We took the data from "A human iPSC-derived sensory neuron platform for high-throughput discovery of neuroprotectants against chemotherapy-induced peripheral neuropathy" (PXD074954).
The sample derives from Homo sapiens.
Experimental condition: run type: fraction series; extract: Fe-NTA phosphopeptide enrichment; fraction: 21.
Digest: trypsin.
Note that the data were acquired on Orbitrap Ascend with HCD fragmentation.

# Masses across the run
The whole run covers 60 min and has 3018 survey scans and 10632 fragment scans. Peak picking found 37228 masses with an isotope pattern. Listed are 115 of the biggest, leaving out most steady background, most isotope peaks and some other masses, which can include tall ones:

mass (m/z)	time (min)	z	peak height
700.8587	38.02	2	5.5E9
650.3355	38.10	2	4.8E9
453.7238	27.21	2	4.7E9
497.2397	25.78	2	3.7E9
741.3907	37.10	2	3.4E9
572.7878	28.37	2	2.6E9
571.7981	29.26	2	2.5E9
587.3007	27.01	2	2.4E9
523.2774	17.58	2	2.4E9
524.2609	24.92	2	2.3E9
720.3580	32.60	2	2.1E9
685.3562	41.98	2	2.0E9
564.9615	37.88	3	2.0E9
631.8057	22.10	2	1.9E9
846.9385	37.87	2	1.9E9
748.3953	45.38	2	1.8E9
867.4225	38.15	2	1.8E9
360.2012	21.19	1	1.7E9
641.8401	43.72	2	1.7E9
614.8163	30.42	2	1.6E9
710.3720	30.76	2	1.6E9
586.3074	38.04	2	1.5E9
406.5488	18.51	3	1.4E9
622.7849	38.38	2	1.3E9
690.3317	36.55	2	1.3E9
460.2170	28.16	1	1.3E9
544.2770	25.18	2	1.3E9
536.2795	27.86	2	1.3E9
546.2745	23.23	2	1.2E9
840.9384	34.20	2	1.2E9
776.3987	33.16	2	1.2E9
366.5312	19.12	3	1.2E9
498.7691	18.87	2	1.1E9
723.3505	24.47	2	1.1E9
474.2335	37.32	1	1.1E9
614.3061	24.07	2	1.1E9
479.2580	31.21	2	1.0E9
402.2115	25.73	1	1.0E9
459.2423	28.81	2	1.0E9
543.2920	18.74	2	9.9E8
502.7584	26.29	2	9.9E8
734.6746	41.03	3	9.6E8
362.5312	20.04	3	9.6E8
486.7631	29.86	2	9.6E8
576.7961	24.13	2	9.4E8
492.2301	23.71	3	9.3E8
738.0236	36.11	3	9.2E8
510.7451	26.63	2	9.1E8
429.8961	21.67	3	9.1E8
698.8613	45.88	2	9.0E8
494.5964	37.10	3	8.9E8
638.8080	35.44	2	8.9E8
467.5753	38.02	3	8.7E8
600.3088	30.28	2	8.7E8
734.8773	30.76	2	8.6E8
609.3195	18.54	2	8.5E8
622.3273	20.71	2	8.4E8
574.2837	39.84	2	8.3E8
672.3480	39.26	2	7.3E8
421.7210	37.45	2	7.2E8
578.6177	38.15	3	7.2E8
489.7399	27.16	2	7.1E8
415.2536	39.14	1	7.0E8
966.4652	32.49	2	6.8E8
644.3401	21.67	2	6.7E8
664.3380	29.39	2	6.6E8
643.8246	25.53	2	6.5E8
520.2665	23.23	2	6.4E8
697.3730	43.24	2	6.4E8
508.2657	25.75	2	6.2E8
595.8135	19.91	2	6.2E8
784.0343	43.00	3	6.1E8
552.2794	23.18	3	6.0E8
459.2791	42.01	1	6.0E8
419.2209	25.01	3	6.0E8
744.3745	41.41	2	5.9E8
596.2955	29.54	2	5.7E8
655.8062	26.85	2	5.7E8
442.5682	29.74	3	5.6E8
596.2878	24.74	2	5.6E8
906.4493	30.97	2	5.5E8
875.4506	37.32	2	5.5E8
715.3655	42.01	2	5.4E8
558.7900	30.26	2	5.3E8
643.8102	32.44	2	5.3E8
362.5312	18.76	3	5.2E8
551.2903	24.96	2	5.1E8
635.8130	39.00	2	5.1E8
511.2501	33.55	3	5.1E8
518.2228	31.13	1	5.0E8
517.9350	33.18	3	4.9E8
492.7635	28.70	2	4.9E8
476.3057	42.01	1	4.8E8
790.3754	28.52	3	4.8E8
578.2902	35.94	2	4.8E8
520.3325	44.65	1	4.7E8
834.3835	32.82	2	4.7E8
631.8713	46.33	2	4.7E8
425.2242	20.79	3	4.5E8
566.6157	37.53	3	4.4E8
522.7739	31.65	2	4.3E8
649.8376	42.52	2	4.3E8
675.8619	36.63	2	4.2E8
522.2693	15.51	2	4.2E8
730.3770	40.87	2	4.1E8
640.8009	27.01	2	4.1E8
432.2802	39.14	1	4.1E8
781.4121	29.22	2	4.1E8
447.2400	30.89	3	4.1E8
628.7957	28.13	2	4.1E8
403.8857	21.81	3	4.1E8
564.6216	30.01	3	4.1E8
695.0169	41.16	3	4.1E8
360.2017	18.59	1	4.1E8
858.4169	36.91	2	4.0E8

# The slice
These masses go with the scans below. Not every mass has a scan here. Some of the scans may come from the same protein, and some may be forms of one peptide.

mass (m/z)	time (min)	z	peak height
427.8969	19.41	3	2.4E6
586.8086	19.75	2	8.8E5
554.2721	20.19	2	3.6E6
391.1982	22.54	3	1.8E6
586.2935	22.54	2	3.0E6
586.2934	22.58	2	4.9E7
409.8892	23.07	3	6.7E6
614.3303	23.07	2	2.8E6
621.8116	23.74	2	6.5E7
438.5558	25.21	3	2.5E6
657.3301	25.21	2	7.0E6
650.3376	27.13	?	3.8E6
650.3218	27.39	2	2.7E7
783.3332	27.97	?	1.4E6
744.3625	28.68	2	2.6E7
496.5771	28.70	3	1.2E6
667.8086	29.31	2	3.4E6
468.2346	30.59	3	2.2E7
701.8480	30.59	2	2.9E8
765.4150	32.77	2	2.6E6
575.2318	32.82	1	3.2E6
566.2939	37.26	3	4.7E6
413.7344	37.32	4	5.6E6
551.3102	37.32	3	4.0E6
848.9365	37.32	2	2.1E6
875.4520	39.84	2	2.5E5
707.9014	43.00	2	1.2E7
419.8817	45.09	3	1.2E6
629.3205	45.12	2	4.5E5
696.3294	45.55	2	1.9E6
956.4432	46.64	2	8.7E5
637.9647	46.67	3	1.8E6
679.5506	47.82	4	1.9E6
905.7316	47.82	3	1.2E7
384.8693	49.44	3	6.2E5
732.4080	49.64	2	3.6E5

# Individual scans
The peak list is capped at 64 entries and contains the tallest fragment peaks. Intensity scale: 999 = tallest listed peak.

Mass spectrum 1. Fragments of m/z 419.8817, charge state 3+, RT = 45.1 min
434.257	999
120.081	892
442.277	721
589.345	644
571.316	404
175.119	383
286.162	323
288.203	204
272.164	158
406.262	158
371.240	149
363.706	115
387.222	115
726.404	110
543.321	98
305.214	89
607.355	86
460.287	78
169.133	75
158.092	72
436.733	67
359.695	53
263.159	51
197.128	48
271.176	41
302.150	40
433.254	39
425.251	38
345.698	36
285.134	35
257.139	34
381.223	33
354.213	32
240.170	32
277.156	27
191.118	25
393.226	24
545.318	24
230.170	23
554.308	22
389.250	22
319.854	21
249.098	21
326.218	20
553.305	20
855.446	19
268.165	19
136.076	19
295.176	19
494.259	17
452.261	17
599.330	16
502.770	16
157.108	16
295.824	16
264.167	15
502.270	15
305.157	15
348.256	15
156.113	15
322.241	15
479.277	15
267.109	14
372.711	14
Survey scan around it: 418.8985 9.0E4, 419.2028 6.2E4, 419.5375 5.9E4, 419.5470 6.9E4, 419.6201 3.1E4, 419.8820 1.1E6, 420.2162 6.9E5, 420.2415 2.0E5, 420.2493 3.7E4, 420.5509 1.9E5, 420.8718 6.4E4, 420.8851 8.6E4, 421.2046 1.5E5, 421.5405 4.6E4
Leading candidate: [+304.2071]-EHFAT[+79.9663]IR (high)
Source protein: Serine/threonine-protein kinase TAO1 (TAOK1, Q7L7X3)
Peak assignments:
434.257 b1
120.081 imm. F
442.277 y4-H3PO4
589.345 y5-H3PO4
571.316 b2
175.119 y1
286.162 b2++
288.203 y2
406.262 a1
371.240 y3-H3PO4
363.706 y6-H3PO4++
387.222 prec-H3PO4+++
726.404 y6-H3PO4
543.321 a2
305.214 tag ion
158.092 y1-NH3
436.733 b5-H3PO4++
359.695 b3++
271.176 y2-NH3
285.134 internal-HF
257.139 internal-HF-CO
277.156 b2-H2O++
553.305 b2-H2O
295.176 y5-H3PO4++
157.108 y1-H2O

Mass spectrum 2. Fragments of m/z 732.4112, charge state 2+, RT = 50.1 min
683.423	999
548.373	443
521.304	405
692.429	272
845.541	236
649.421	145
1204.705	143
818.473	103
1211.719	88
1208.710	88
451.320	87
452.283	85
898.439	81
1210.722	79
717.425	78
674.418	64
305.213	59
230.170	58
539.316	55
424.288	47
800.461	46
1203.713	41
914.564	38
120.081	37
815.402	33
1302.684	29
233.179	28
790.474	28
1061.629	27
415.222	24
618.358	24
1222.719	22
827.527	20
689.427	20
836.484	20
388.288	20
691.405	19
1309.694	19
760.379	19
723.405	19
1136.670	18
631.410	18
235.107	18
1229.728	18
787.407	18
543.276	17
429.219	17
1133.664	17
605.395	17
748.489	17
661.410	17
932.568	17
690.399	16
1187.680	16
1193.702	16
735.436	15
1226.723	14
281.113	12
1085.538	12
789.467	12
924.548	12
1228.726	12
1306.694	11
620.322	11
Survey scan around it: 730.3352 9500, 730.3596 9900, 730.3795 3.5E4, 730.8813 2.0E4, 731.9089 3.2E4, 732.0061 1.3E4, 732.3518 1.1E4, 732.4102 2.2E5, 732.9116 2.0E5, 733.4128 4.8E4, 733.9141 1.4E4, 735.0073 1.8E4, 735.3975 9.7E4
Leading candidate: [+304.2071]-FS[+79.9663]PVTPK[+304.2071] (high)
Source protein: Zyxin (ZYX, Q15942)
Peak assignments:
683.423 prec-H3PO4++
548.373 y2
521.304 b2-H3PO4
845.541 y5
649.421 y3
818.473 b5-H3PO4
451.320 y1
452.283 b1
898.439 b5-H2O
717.425 b4-H3PO4
305.213 tag ion
424.288 a1
914.564 y6-H3PO4
120.081 imm. F
815.402 b4
618.358 b3-H3PO4
827.527 y5-H2O
723.405 prec-H2O++
631.410 y3-H2O
787.407 a4
748.489 y4

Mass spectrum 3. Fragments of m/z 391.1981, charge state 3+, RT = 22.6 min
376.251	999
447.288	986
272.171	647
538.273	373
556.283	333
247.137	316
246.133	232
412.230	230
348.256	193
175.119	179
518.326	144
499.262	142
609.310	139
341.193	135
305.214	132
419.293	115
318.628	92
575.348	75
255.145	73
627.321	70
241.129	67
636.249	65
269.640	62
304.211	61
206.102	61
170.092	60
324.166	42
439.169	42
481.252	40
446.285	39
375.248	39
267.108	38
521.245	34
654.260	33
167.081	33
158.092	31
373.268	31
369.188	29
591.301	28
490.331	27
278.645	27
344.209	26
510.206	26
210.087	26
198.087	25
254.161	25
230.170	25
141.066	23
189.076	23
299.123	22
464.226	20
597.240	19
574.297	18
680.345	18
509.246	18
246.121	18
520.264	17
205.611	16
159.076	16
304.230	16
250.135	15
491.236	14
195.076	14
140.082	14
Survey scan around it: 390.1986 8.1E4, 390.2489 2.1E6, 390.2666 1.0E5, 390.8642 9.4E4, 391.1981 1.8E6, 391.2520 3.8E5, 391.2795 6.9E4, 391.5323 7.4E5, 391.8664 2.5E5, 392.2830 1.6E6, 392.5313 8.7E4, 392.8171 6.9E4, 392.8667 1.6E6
Leading candidate: [+304.2071]-AAAGSAS[+79.9663]PR (high)
Source protein: ATPase WRNIP1 (WRNIP1, Q96S55)
Peak assignments:
376.251 b1
447.288 b2
272.171 y2
556.283 y6-H3PO4
412.230 y4-H3PO4
348.256 a1
175.119 y1
518.326 b3
499.262 y5-H3PO4
341.193 y3-H3PO4
305.214 tag ion
419.293 a2
318.628 y6-H2O++
575.348 b4
255.145 y2-NH3
627.321 y7-H3PO4
636.249 y6-H2O
439.169 y3
654.260 y6
158.092 y1-NH3
490.331 a3
278.645 y6-H3PO4++
510.206 y4
254.161 y2-H2O
141.066 internal-SA-H2O
299.123 y5++
597.240 y5
159.076 internal-SA
250.135 y5-H3PO4++

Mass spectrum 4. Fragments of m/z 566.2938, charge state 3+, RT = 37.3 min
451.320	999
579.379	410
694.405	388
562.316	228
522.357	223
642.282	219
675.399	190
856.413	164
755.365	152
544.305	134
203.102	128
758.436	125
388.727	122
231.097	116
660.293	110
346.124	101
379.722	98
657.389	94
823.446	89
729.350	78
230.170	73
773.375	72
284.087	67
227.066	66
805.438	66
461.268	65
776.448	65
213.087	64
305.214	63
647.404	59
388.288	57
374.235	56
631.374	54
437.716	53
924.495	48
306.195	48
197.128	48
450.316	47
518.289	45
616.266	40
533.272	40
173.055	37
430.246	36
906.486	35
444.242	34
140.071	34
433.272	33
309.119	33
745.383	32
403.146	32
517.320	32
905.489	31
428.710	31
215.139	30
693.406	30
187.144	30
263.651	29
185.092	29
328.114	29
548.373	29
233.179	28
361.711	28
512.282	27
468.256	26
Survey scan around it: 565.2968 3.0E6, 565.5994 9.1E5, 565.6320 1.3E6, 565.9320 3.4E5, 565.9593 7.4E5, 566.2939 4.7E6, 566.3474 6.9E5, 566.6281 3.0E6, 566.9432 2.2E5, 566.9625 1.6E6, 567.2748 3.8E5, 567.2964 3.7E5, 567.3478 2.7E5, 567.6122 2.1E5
Leading candidate: [+304.2071]-S[+79.9663]STLTEDGAK[+304.2071] (fairly high); else [+304.2071]-SS[+79.9663]TLTEDGAK[+304.2071] (very low)
Source protein: AT-rich interactive domain-containing protein 1A (ARID1A, O14497)
Peak assignments (top candidate):
451.320 y1
579.379 y3
694.405 y4
562.316 b3-H3PO4
522.357 y2
642.282 b3-H2O
675.399 b4-H3PO4
856.413 b5-H2O
755.365 b4-H2O
203.102 internal-TE-CO
231.097 internal-TE
660.293 b3
346.124 internal-TED
823.446 y5
773.375 b4
805.438 y5-H2O
461.268 b2-H3PO4
776.448 b5-H3PO4
213.087 internal-TE-H2O
305.214 tag ion
924.495 y6
197.128 internal-TL-H2O
173.055 internal-DG
906.486 y6-H2O
745.383 a4
403.146 internal-TEDG
905.489 b6-H3PO4
215.139 internal-TL
187.144 internal-TL-CO
328.114 internal-TED-H2O

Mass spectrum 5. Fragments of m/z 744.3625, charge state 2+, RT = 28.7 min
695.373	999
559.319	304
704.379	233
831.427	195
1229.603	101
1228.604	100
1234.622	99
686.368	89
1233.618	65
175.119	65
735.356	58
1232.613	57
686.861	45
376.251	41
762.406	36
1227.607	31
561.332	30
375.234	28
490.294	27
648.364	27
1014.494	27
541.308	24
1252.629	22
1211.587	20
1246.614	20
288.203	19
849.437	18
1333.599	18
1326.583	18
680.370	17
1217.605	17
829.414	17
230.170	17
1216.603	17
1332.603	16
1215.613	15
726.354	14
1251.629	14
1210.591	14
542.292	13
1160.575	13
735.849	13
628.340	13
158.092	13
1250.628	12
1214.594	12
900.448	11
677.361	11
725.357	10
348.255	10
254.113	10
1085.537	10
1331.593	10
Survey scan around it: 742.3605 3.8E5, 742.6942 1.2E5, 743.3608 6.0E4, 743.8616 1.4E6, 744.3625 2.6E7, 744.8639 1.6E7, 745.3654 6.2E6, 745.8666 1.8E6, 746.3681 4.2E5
Leading candidate: [+304.2071]-ANASNS[+79.9663]PSSLR (high)
Source protein: BEN domain-containing protein 3 (BEND3, Q5T5X7)
Peak assignments:
695.373 prec-H3PO4++
559.319 y5
831.427 b6-H3PO4
175.119 y1
735.356 prec-H2O++
376.251 b1
762.406 b5
561.332 b3
375.234 y3
490.294 b2
648.364 b4
1014.494 y10-H3PO4
541.308 y5-H2O
288.203 y2
829.414 y8-H3PO4
542.292 y5-NH3
735.849 prec-NH3++
628.340 y6-H3PO4
158.092 y1-NH3
900.448 y9-H3PO4
348.255 a1

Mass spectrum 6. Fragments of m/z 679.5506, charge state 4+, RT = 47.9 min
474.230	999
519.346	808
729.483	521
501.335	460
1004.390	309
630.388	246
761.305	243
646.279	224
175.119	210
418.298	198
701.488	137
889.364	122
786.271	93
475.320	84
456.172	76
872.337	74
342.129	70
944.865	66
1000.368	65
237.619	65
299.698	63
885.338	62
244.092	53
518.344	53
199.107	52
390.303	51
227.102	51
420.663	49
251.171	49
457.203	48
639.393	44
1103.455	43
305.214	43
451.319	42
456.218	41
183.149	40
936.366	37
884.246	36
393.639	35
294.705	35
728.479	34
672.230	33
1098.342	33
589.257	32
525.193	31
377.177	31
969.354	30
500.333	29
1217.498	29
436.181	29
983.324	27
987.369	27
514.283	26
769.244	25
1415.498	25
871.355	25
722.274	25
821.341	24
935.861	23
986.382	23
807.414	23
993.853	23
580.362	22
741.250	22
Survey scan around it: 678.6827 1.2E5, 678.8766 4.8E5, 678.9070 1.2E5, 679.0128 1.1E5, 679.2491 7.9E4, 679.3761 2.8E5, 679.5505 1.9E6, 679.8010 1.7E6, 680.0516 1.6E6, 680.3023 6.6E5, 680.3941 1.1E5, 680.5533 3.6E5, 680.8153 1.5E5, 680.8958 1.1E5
Leading candidate: [+304.2071]-LTPLPEDNS[+79.9663]M[+15.9949]NVDQDGDPSDR (high)
Source protein: DNA-dependent protein kinase catalytic subunit (PRKDC, P78527)
Peak assignments:
474.230 y4
519.346 b2
729.483 b4
501.335 b2-H2O
1004.390 y9
761.305 y7
646.279 y6
175.119 y1
418.298 b1
701.488 a4
889.364 y8
456.172 internal-PEDN
872.337 y8-NH3
342.129 internal-PED
944.865 y17-H3PO4++
237.619 y4++
244.092 internal-DQ
199.107 internal-TP
390.303 a1
227.102 internal-PE
457.203 y4-NH3
1103.455 y10
305.214 tag ion
456.218 y4-H2O
589.257 y5
377.177 y3
1217.498 y11
436.181 y8-H2O++
987.369 y9-NH3
871.355 y8-H2O
986.382 y9-H2O
993.853 y17++

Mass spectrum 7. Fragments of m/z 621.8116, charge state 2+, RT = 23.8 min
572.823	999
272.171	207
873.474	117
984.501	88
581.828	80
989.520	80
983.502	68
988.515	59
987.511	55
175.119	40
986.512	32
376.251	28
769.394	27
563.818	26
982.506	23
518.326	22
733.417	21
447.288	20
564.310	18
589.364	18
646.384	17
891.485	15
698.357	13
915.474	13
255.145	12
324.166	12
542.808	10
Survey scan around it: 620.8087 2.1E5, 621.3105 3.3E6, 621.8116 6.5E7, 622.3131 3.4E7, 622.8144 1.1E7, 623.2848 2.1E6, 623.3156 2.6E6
Against scan 3, this peptide measures about 71.04 Da heavier. Shared peaks include that scan's b1, b2, b3, y1 and y2. Shifted by that mass: that scan's b4 to 646.384 (b5 here).
Leading candidate: [+304.2071]-AAAAGSAS[+79.9663]PR (high)
Source protein: ATPase WRNIP1 (WRNIP1, Q96S55)
Peak assignments:
572.823 prec-H3PO4++
272.171 y2
873.474 b8-H3PO4
175.119 y1
376.251 b1
769.394 y9-H3PO4
518.326 b3
733.417 b6
447.288 b2
589.364 b4
646.384 b5
698.357 y8-H3PO4
255.145 y2-NH3

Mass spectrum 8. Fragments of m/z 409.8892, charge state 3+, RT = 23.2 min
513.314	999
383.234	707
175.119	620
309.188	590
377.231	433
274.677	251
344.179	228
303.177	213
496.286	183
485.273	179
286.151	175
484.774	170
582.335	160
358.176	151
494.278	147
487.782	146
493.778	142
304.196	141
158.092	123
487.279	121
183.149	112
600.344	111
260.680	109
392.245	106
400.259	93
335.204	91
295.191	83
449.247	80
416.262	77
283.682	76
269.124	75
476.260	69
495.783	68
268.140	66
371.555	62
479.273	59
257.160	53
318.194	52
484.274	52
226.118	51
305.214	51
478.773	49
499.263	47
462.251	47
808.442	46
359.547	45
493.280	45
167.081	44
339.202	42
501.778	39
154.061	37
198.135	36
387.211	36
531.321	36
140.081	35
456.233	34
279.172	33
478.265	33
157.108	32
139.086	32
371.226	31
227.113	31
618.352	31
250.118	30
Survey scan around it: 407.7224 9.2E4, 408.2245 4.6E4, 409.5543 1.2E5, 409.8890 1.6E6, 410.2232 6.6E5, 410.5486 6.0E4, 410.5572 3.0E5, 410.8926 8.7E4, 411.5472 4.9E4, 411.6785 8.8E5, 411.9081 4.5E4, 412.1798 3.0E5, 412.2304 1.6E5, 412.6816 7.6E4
Leading candidate: [+304.2071]-SRS[+79.9663]PIQR (high)
Source protein: E3 ubiquitin-protein ligase RNF6 (RNF6, Q9Y252) (or a close relative)
Peak assignments:
513.314 y4
175.119 y1
309.188 b3-H3PO4++
377.231 prec-H3PO4+++
274.677 b2++
303.177 y2
496.286 y4-NH3
286.151 y2-NH3
582.335 y5-H3PO4
358.176 b3++
158.092 y1-NH3
392.245 b1
416.262 y3
257.160 y4++
305.214 tag ion
339.202 internal-PIQ
531.321 b2-NH3
157.108 y1-H2O

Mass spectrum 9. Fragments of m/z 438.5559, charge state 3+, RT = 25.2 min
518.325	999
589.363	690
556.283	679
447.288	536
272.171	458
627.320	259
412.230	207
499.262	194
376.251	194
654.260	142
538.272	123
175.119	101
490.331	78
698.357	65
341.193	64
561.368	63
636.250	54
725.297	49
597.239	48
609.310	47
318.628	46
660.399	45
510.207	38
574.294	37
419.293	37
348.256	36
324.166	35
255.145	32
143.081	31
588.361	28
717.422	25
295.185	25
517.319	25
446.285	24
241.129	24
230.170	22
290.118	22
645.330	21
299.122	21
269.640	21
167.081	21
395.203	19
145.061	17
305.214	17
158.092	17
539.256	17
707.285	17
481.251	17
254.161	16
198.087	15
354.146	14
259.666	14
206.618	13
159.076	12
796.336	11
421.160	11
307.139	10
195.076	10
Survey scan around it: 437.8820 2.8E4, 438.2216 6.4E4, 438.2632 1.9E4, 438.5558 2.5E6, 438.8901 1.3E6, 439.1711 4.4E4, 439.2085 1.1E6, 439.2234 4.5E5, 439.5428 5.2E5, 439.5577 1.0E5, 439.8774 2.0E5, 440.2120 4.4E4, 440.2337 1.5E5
Against scan 7, the neutral mass is about 71.04 Da heavier. The peaks in common include scan 7's b1, b2, b3, b4, y1 and y2. Shifted by that mass: scan 7's b5 to 717.422 (b6 here).
Leading candidate: [+304.2071]-AAAAAGSAS[+79.9663]PR (high)
Source protein: ATPase WRNIP1 (WRNIP1, Q96S55)
Peak assignments:
518.325 b3
589.363 b4
556.283 y6-H3PO4
447.288 b2
272.171 y2
627.320 y7-H3PO4
412.230 y4-H3PO4
499.262 y5-H3PO4
376.251 b1
654.260 y6
175.119 y1
490.331 a3
698.357 y8-H3PO4
341.193 y3-H3PO4
561.368 a4
636.250 y6-H2O
725.297 y7
597.239 y5
318.628 y6-H2O++
660.399 b5
510.207 y4
419.293 a2
348.256 a1
255.145 y2-NH3
143.081 internal-AA
717.422 b6
290.118 y5-H2O++
299.122 y5++
145.061 internal-GS
305.214 tag ion
158.092 y1-NH3
707.285 y7-H2O
254.161 y2-H2O
354.146 y7-H2O++
206.618 y4-H3PO4++
159.076 internal-SA
796.336 y8
421.160 y3-H2O

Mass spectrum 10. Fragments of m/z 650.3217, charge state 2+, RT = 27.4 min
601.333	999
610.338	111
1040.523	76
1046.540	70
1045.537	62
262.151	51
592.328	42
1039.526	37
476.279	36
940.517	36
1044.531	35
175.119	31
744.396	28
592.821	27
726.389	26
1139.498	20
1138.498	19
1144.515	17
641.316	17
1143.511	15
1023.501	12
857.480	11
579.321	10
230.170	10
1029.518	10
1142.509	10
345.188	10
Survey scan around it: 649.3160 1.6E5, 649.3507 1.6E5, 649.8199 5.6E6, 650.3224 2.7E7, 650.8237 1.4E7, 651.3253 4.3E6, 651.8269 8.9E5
Leading candidate: [+304.2071]-GNPGNIT[+79.9663]SR (fairly high)
Source protein: 3-ketoacyl-CoA thiolase, peroxisomal (ACAA1, P09110)
Peak assignments:
601.333 prec-H3PO4++
262.151 y2
476.279 b2
940.517 b7-H3PO4
175.119 y1
744.396 b5
726.389 b5-H2O
641.316 prec-H2O++
857.480 b6
345.188 y3-H3PO4

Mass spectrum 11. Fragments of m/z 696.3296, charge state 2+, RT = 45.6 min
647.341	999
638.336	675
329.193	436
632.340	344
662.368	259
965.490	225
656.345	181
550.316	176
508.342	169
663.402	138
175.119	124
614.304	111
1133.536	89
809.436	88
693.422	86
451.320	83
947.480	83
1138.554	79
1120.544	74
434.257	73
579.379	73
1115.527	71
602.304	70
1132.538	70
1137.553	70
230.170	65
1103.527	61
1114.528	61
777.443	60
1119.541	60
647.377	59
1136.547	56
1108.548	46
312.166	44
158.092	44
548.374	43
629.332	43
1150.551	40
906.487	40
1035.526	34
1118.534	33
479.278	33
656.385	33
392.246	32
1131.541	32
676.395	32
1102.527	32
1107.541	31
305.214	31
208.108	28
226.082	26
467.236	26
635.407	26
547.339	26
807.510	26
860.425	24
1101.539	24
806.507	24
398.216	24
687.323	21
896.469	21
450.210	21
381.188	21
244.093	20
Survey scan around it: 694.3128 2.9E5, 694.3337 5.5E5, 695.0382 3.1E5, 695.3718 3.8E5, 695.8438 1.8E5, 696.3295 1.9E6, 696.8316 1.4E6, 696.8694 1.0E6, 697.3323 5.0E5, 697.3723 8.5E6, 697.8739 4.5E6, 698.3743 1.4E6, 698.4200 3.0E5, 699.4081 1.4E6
Leading candidate: [+304.2071]-ELDFSS[+79.9663]PGR (high)
Source protein: C2 domain-containing protein 3 (C2CD3, Q4AC94)
Peak assignments:
647.341 prec-H3PO4++
329.193 y3
662.368 b3
965.490 b6-H3PO4
175.119 y1
809.436 b4
434.257 b1
312.166 y3-NH3
158.092 y1-NH3
305.214 tag ion
547.339 b2
860.425 y8-H3PO4
398.216 y4-H3PO4
687.323 prec-H2O++
896.469 b5

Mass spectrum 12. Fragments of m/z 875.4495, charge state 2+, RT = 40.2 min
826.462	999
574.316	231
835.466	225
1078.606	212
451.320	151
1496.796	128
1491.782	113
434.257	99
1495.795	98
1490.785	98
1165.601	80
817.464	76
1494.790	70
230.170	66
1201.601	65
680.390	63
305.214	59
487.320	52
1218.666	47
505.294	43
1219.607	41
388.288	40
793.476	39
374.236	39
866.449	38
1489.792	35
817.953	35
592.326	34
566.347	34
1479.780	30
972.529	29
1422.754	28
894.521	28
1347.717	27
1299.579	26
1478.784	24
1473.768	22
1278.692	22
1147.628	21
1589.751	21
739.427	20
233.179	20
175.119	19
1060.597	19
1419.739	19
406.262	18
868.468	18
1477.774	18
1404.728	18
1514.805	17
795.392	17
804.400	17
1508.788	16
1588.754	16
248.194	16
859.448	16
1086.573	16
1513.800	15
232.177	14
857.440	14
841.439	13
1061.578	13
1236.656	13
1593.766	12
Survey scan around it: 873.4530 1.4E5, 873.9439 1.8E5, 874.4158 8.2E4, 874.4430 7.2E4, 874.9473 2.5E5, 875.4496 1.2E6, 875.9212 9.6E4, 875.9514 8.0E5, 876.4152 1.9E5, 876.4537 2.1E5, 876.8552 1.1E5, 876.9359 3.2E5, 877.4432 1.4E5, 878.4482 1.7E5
Leading candidate: [+304.2071]-EAS[+79.9663]PSTLNDK[+304.2071] (high)
Source protein: Ataxin-1 (ATXN1, P54253)
Peak assignments:
826.462 prec-H3PO4++
574.316 b3-H3PO4
1078.606 y7
451.320 y1
434.257 b1
1201.601 b9-H3PO4
680.390 y3
305.214 tag ion
1218.666 y9-H3PO4
505.294 b2
793.476 y4
866.449 prec-H2O++
566.347 y2
972.529 b7-H3PO4
894.521 y5
1299.579 b9
1147.628 y8-H3PO4
1060.597 y7-H2O
406.262 a1
859.448 b6-H3PO4
1086.573 b8-H3PO4
1061.578 y7-NH3

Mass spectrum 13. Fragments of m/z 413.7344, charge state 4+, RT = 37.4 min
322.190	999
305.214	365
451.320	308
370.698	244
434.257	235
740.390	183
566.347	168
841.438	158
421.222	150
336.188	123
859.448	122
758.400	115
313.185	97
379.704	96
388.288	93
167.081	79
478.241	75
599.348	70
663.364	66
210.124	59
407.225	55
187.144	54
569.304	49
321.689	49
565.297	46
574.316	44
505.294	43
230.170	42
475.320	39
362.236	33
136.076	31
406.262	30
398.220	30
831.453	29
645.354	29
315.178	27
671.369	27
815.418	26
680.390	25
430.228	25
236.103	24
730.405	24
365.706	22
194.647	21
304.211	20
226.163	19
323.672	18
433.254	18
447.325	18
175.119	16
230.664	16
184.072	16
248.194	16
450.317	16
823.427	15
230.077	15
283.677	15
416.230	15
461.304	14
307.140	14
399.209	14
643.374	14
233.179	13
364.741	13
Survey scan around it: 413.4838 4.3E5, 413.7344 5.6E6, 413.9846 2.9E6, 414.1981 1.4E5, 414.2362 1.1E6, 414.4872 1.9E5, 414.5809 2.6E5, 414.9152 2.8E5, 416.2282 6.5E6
Against scan 12, the neutral mass is about 97.98 Da lighter. Recurring here: scan 12's b1, b2, y1, y2 and y3.
Leading candidate: [+304.2071]-EAS[-18.0106]PSTLNDK[+304.2071] (fairly high)
Source protein: Ataxin-1 (ATXN1, P54253)
Peak assignments:
305.214 tag ion
451.320 y1
434.257 b1
740.390 b5-H2O
566.347 y2
841.438 b6-H2O
859.448 b6
758.400 b5
663.364 y3-NH3
574.316 b3
505.294 b2
406.262 a1
831.453 a6
671.369 b4
680.390 y3
730.405 a5
226.163 y1++
283.677 y2++
643.374 a4

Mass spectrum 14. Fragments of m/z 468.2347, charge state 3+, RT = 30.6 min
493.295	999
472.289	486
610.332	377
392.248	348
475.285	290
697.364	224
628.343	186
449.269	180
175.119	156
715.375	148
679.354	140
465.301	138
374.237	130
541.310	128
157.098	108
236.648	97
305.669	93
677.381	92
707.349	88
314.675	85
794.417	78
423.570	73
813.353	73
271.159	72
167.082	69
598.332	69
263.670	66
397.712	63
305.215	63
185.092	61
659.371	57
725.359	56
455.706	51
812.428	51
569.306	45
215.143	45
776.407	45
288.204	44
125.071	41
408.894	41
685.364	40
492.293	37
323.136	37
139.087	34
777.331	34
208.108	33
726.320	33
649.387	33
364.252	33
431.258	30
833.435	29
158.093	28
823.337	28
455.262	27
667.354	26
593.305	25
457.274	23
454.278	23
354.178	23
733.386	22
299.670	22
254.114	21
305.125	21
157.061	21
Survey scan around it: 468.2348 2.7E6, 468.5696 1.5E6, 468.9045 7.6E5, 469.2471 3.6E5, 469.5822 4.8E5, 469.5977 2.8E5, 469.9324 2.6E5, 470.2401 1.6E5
Leading candidate: [+304.2071]-STPSSS[+79.9663]PSLR (high)
Source protein: Protein Aster-A (GRAMD1A, Q96CP6)
Peak assignments:
493.295 b2
472.289 y4
392.248 b1
475.285 b2-H2O
628.343 y6-H3PO4
175.119 y1
715.375 y7-H3PO4
465.301 a2
541.310 y5-H3PO4
157.098 internal-PS-CO
236.648 y4++
677.381 b4
314.675 y6-H3PO4++
813.353 y7
271.159 y5-H3PO4++
167.082 internal-PS-H2O
305.215 tag ion
185.092 internal-PS
659.371 b4-H2O
455.706 y8++
812.428 y8-H3PO4
288.204 y2
726.320 y6
649.387 a4
364.252 a1
833.435 b6-H3PO4
158.093 y1-NH3
455.262 y4-NH3
454.278 y4-H2O

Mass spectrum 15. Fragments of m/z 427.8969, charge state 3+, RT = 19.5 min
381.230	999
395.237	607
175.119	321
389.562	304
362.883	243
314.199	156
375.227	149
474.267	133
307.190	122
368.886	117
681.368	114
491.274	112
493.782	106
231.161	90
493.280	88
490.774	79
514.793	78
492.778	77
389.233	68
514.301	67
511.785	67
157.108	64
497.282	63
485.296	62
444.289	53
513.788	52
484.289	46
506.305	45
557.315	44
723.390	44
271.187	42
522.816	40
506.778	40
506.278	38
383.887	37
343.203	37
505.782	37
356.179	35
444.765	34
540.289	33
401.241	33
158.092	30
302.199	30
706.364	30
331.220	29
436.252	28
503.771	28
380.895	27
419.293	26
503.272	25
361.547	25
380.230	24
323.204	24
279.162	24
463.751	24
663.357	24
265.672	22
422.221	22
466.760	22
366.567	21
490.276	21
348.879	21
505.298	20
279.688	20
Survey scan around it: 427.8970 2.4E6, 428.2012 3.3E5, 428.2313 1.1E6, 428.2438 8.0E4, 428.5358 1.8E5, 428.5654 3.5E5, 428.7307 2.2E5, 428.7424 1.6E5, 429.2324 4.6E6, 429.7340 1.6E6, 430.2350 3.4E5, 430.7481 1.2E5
Leading candidate: [+304.2071]-RPS[+79.9663]PERR (high)
Source protein: Protein CBFA2T2 (CBFA2T2, O43439)
Peak assignments:
395.237 prec-H3PO4+++
175.119 y1
231.161 b1++
157.108 y1-H2O
557.315 y4
723.390 y6-H3PO4
540.289 y4-NH3
158.092 y1-NH3
331.220 y2
279.162 y4++
422.221 prec-NH3+++
505.298 b6-H3PO4++
279.688 b2++

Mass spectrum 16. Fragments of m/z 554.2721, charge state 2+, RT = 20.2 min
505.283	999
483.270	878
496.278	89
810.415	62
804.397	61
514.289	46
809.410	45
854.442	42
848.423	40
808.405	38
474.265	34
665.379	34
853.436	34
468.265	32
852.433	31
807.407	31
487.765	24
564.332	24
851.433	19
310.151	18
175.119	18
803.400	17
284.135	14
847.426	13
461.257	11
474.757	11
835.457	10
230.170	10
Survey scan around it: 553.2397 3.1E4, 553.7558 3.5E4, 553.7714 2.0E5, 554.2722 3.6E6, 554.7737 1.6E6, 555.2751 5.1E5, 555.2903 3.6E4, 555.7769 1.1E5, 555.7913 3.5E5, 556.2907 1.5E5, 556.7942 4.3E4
Leading candidate: [+304.2071]-TSATTS[+79.9663]R (low); else [+304.2071]-TSATT[+79.9663]SR (very low)
Source protein: Protein CBFA2T2 (CBFA2T2, O43439)
Peak assignments (top candidate):
505.283 prec-H3PO4++
665.379 b4
564.332 b3
175.119 y1
835.457 b6-H3PO4

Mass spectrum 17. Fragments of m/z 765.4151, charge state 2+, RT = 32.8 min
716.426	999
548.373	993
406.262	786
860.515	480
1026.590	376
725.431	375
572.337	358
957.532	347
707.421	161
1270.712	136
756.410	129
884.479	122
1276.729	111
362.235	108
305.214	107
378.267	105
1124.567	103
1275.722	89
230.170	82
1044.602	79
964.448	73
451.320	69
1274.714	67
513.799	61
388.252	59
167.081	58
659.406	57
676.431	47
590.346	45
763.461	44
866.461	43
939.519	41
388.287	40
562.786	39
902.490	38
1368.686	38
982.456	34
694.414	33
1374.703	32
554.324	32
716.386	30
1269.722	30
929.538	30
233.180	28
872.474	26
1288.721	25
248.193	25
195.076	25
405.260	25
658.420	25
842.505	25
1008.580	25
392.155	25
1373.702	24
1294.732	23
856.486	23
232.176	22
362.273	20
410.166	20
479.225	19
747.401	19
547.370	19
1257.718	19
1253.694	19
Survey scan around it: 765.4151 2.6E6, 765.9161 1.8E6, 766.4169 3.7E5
Leading candidate: [+304.2071]-TPS[+79.9663]PSQPK[+304.2071] (high)
Source protein: Sister chromatid cohesion protein PDS5 homolog B (PDS5B, Q9NTI5)
Peak assignments:
716.426 prec-H3PO4++
548.373 y2
406.262 b1
860.515 y5
1026.590 y7-H3PO4
572.337 b3-H3PO4
756.410 prec-H2O++
884.479 b6-H3PO4
305.214 tag ion
378.267 a1
1124.567 y7
964.448 b6-H2O
451.320 y1
513.799 y7-H3PO4++
659.406 y3-NH3
676.431 y3
763.461 y4
562.786 y7++
982.456 b6
929.538 y6-H3PO4
658.420 y3-H2O
842.505 y5-H2O

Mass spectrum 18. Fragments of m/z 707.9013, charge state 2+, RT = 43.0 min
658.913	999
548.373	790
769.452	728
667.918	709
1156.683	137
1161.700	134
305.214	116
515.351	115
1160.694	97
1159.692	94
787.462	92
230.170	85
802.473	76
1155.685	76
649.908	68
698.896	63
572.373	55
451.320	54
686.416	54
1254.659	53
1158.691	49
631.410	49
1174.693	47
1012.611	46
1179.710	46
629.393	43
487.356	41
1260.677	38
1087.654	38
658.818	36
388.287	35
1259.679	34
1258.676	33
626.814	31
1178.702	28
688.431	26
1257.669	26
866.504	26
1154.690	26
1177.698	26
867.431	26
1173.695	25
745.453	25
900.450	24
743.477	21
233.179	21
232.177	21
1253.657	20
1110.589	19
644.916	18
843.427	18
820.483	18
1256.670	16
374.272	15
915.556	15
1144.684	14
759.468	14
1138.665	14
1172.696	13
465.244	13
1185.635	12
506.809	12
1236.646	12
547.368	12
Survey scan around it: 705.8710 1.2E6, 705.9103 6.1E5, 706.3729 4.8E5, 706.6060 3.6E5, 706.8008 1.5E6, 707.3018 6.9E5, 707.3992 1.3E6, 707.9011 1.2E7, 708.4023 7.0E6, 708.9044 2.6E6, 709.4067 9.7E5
Leading candidate: [+304.2071]-PLGGGT[+79.9663]PK[+304.2071] (high)
Source protein: Sister chromatid cohesion protein PDS5 homolog B (PDS5B, Q9NTI5)
Peak assignments:
658.913 prec-H3PO4++
548.373 y2
769.452 b6-H3PO4
305.214 tag ion
515.351 b2
802.473 y6-H3PO4
698.896 prec-H2O++
572.373 b3
451.320 y1
686.416 b5
631.410 y3-H3PO4
629.393 b4
487.356 a2
688.431 y4-H3PO4
866.504 b7-H3PO4
867.431 b6
745.453 y5-H3PO4
900.450 y6
843.427 y5
374.272 a1
915.556 y7-H3PO4

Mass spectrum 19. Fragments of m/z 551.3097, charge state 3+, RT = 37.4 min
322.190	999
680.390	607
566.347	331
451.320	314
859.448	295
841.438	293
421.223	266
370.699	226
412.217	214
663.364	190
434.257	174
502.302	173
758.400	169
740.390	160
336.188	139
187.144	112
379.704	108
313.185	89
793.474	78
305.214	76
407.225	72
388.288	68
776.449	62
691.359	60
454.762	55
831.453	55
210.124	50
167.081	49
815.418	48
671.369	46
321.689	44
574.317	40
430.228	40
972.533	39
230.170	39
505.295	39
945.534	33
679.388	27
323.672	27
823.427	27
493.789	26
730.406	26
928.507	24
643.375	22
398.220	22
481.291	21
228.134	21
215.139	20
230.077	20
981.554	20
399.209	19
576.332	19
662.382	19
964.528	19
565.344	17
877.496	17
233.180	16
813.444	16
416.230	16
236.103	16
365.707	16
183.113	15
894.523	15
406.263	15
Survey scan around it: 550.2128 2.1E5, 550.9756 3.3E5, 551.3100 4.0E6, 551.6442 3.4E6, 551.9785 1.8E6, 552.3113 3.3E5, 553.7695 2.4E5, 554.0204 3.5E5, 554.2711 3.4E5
The same neutral mass as scan 13, at another charge and at about the same time. Recurring here: scan 13's b2, b3, b4, b5, b6, y1, y2 and y3.
Leading candidate: [+304.2071]-EAS[-18.0106]PSTLNDK[+304.2071] (fairly high)
Source protein: Ataxin-1 (ATXN1, P54253)
Peak assignments:
680.390 y3
566.347 y2
451.320 y1
859.448 b6
841.438 b6-H2O
663.364 y3-NH3
434.257 b1
758.400 b5
740.390 b5-H2O
187.144 internal-TL-CO
793.474 y4
305.214 tag ion
776.449 y4-NH3
831.453 a6
167.081 internal-S[-18.0106]P
671.369 b4
574.317 b3
972.533 b7
505.295 b2
730.406 a5
643.375 a4
228.134 internal-LN
215.139 internal-TL
230.077 internal-ND
981.554 y6
662.382 y3-H2O
964.528 y6-NH3
877.496 y5-NH3
894.523 y5
406.263 a1

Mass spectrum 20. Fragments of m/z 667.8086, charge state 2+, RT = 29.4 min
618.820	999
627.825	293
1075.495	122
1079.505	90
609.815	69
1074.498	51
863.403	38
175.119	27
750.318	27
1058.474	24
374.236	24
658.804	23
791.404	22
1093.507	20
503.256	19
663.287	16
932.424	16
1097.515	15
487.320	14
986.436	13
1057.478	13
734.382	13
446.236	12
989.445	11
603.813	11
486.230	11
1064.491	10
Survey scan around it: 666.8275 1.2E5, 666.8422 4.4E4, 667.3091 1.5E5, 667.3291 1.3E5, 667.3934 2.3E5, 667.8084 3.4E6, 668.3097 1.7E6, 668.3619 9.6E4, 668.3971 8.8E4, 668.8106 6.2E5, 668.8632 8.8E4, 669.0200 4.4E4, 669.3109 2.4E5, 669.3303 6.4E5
Leading candidate: [+304.2071]-S[+79.9663]ISC[+57.0215]GPSSR (high)
Source protein: Isoform 2 of Myomegalin (PDE4DIP, Q5VU43-2) (or a close relative)
Peak assignments:
618.820 prec-H3PO4++
863.403 y8
175.119 y1
750.318 y7
658.804 prec-H2O++
791.404 b5-H3PO4
503.256 y5
663.287 y6
487.320 b2-H3PO4
986.436 b6
734.382 b4-H3PO4
446.236 y4
486.230 y5-NH3

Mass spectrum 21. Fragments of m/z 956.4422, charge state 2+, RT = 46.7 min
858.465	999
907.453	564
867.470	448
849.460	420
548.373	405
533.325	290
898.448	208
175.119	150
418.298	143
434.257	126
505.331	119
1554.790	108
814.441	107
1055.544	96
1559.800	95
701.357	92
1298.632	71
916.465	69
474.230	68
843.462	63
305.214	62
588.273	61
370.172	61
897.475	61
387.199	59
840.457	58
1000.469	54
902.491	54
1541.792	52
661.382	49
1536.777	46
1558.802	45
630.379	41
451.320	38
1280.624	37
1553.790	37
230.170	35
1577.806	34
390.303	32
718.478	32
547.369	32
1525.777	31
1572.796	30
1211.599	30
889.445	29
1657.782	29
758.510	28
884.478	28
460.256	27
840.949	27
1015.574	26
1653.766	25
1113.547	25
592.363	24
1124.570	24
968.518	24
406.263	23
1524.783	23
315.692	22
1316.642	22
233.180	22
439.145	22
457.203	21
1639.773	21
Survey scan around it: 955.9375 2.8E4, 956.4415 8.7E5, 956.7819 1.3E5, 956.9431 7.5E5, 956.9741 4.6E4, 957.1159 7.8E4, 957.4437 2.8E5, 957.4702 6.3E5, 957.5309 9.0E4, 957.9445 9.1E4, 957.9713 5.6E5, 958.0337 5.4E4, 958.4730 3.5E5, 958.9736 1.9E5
Leading candidate: [+304.2071]-LSSS[+79.9663]SAT[+79.9663]LLNSPDR (fairly high); else [+304.2071]-LSSS[+79.9663]S[+79.9663]ATLLNSPDR (very low)
Source protein: Ensconsin (MAP7, Q14244)
Peak assignments (top candidate):
907.453 prec-H3PO4++
175.119 y1
418.298 b1
505.331 b2
814.441 y7
1055.544 y10-H3PO4
701.357 y6
474.230 y4
305.214 tag ion
588.273 y5
370.172 y3-NH3
897.475 y8-H3PO4
387.199 y3
1000.469 b7-H3PO4
661.382 b4-H3PO4
390.303 a1
1113.547 b8-H3PO4
592.363 b3
968.518 y9-H3PO4
457.203 y4-NH3

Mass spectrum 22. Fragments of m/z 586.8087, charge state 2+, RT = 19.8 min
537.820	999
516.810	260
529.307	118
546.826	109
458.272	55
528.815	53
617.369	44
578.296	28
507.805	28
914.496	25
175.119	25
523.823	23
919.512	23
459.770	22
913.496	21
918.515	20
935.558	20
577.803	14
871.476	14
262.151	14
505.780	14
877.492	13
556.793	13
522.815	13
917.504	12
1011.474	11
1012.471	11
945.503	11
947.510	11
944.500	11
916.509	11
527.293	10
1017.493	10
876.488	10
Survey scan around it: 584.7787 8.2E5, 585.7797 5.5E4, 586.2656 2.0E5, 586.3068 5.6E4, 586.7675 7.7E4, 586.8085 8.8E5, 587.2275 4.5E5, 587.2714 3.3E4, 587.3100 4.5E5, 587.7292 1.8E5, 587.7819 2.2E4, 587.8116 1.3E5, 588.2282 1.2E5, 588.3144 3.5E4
Leading candidate: [+304.2071]-SRS[+79.9663]PVSR (fairly high); else [+304.2071]-S[+79.9663]RSPVSR (very low)
Source protein: RNA-binding protein 20 (RBM20, Q5T481)
Peak assignments (top candidate):
537.820 prec-H3PO4++
458.272 y4
617.369 b3-H3PO4
578.296 prec-NH3++
175.119 y1
577.803 prec-H2O++
262.151 y2
527.293 y5-H3PO4

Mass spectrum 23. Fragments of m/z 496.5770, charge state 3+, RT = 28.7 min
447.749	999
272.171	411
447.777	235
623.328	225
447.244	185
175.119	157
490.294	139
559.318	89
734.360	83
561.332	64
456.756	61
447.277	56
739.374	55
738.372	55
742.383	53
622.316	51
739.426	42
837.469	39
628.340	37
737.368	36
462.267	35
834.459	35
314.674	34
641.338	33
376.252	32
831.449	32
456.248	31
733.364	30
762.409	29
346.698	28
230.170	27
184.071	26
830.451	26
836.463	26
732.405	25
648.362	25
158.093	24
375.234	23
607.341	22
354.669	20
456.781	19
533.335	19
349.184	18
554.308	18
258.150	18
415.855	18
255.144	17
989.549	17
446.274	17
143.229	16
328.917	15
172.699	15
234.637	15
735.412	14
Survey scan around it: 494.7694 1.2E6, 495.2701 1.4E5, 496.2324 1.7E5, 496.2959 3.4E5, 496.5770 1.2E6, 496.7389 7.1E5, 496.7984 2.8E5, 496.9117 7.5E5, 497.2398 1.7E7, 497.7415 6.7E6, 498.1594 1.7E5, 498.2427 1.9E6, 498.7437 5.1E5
Same neutral mass as scan 5, in a different charge state and at about the same time. The peaks in common include scan 5's b1, b2, b3, b4, b5, y1, y3 and y5.
Leading candidate: [+304.2071]-ANASNS[+79.9663]PSSLR (high)
Source protein: BEN domain-containing protein 3 (BEND3, Q5T5X7)
Peak assignments:
175.119 y1
490.294 b2
559.318 y5
561.332 b3
742.383 y7-H3PO4
628.340 y6-H3PO4
462.267 y4
314.674 y6-H3PO4++
376.252 b1
762.409 b5
648.362 b4
158.093 y1-NH3
375.234 y3
533.335 a3

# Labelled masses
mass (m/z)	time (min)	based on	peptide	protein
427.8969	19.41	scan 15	[+304.2071]-RPS[+79.9663]PERR	CBFA2T2
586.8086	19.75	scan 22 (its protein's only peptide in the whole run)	[+304.2071]-SRS[+79.9663]PVSR (site uncertain)	RBM20 (rests on one peptide)
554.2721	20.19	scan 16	[+304.2071]-TSATTS[+79.9663]R (site uncertain)	CBFA2T2
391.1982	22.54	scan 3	[+304.2071]-AAAGSAS[+79.9663]PR	WRNIP1
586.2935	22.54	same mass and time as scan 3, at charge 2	[+304.2071]-AAAGSAS[+79.9663]PR	WRNIP1
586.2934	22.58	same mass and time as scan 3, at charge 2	[+304.2071]-AAAGSAS[+79.9663]PR	WRNIP1
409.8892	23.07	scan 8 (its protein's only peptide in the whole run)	[+304.2071]-SRS[+79.9663]PIQR	RNF6 (or a close relative) (rests on one peptide)
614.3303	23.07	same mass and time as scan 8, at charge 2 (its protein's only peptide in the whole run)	[+304.2071]-SRS[+79.9663]PIQR	RNF6 (or a close relative) (rests on one peptide)
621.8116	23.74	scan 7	[+304.2071]-AAAAGSAS[+79.9663]PR	WRNIP1
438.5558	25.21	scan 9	[+304.2071]-AAAAAGSAS[+79.9663]PR	WRNIP1
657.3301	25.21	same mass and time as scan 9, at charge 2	[+304.2071]-AAAAAGSAS[+79.9663]PR	WRNIP1
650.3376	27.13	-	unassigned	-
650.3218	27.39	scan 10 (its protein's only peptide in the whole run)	[+304.2071]-GNPGNIT[+79.9663]SR	ACAA1 (rests on one peptide)
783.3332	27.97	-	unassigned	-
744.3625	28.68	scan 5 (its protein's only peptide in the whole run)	[+304.2071]-ANASNS[+79.9663]PSSLR	BEND3 (rests on one peptide)
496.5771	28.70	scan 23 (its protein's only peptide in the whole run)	[+304.2071]-ANASNS[+79.9663]PSSLR	BEND3 (rests on one peptide)
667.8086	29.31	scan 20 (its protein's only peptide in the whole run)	[+304.2071]-S[+79.9663]ISC[+57.0215]GPSSR	PDE4DIP (or a close relative) (rests on one peptide)
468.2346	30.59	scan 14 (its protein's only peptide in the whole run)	[+304.2071]-STPSSS[+79.9663]PSLR	GRAMD1A (rests on one peptide)
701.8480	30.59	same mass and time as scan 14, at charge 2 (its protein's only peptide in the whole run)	[+304.2071]-STPSSS[+79.9663]PSLR	GRAMD1A (rests on one peptide)
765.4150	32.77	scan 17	[+304.2071]-TPS[+79.9663]PSQPK[+304.2071]	PDS5B
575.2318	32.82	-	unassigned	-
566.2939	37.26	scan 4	[+304.2071]-S[+79.9663]STLTEDGAK[+304.2071] (site uncertain)	ARID1A
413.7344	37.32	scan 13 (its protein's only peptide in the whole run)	[+304.2071]-EAS[-18.0106]PSTLNDK[+304.2071]	ATXN1 (rests on one peptide)
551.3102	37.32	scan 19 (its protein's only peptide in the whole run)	[+304.2071]-EAS[-18.0106]PSTLNDK[+304.2071]	ATXN1 (rests on one peptide)
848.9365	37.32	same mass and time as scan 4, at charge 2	[+304.2071]-S[+79.9663]STLTEDGAK[+304.2071] (site uncertain)	ARID1A
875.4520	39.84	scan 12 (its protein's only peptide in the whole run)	[+304.2071]-EAS[+79.9663]PSTLNDK[+304.2071]	ATXN1 (rests on one peptide)
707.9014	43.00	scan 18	[+304.2071]-PLGGGT[+79.9663]PK[+304.2071]	PDS5B
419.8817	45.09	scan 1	[+304.2071]-EHFAT[+79.9663]IR	TAOK1
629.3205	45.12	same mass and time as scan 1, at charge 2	[+304.2071]-EHFAT[+79.9663]IR	TAOK1
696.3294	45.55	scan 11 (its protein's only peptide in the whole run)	[+304.2071]-ELDFSS[+79.9663]PGR	C2CD3 (rests on one peptide)
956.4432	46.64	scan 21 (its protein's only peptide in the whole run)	[+304.2071]-LSSS[+79.9663]SAT[+79.9663]LLNSPDR (site uncertain)	MAP7 (rests on one peptide)
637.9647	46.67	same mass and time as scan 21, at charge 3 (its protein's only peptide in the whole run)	[+304.2071]-LSSS[+79.9663]SAT[+79.9663]LLNSPDR (site uncertain)	MAP7 (rests on one peptide)
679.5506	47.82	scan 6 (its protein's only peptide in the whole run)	[+304.2071]-LTPLPEDNS[+79.9663]M[+15.9949]NVDQDGDPSDR	PRKDC (rests on one peptide)
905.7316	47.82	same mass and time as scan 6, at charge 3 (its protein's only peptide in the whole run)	[+304.2071]-LTPLPEDNS[+79.9663]M[+15.9949]NVDQDGDPSDR	PRKDC (rests on one peptide)
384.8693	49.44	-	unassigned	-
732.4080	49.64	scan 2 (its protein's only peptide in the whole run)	[+304.2071]-FS[+79.9663]PVTPK[+304.2071]	ZYX (rests on one peptide)

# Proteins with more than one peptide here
- Scans 3, 7 and 9: 3 peptides of ATPase WRNIP1 (WRNIP1, Q96S55). These scans cover residues 145-155 of its 665 residues.
- Scans 15 and 16: 2 peptides of Protein CBFA2T2 (CBFA2T2, O43439). These scans cover residues 235-241 and 583-589 of its 604 residues.
- Scans 17 and 18: 2 peptides of Sister chromatid cohesion protein PDS5 homolog B (PDS5B, Q9NTI5). These scans cover residues 1296-1303 and 1381-1388 of its 1447 residues.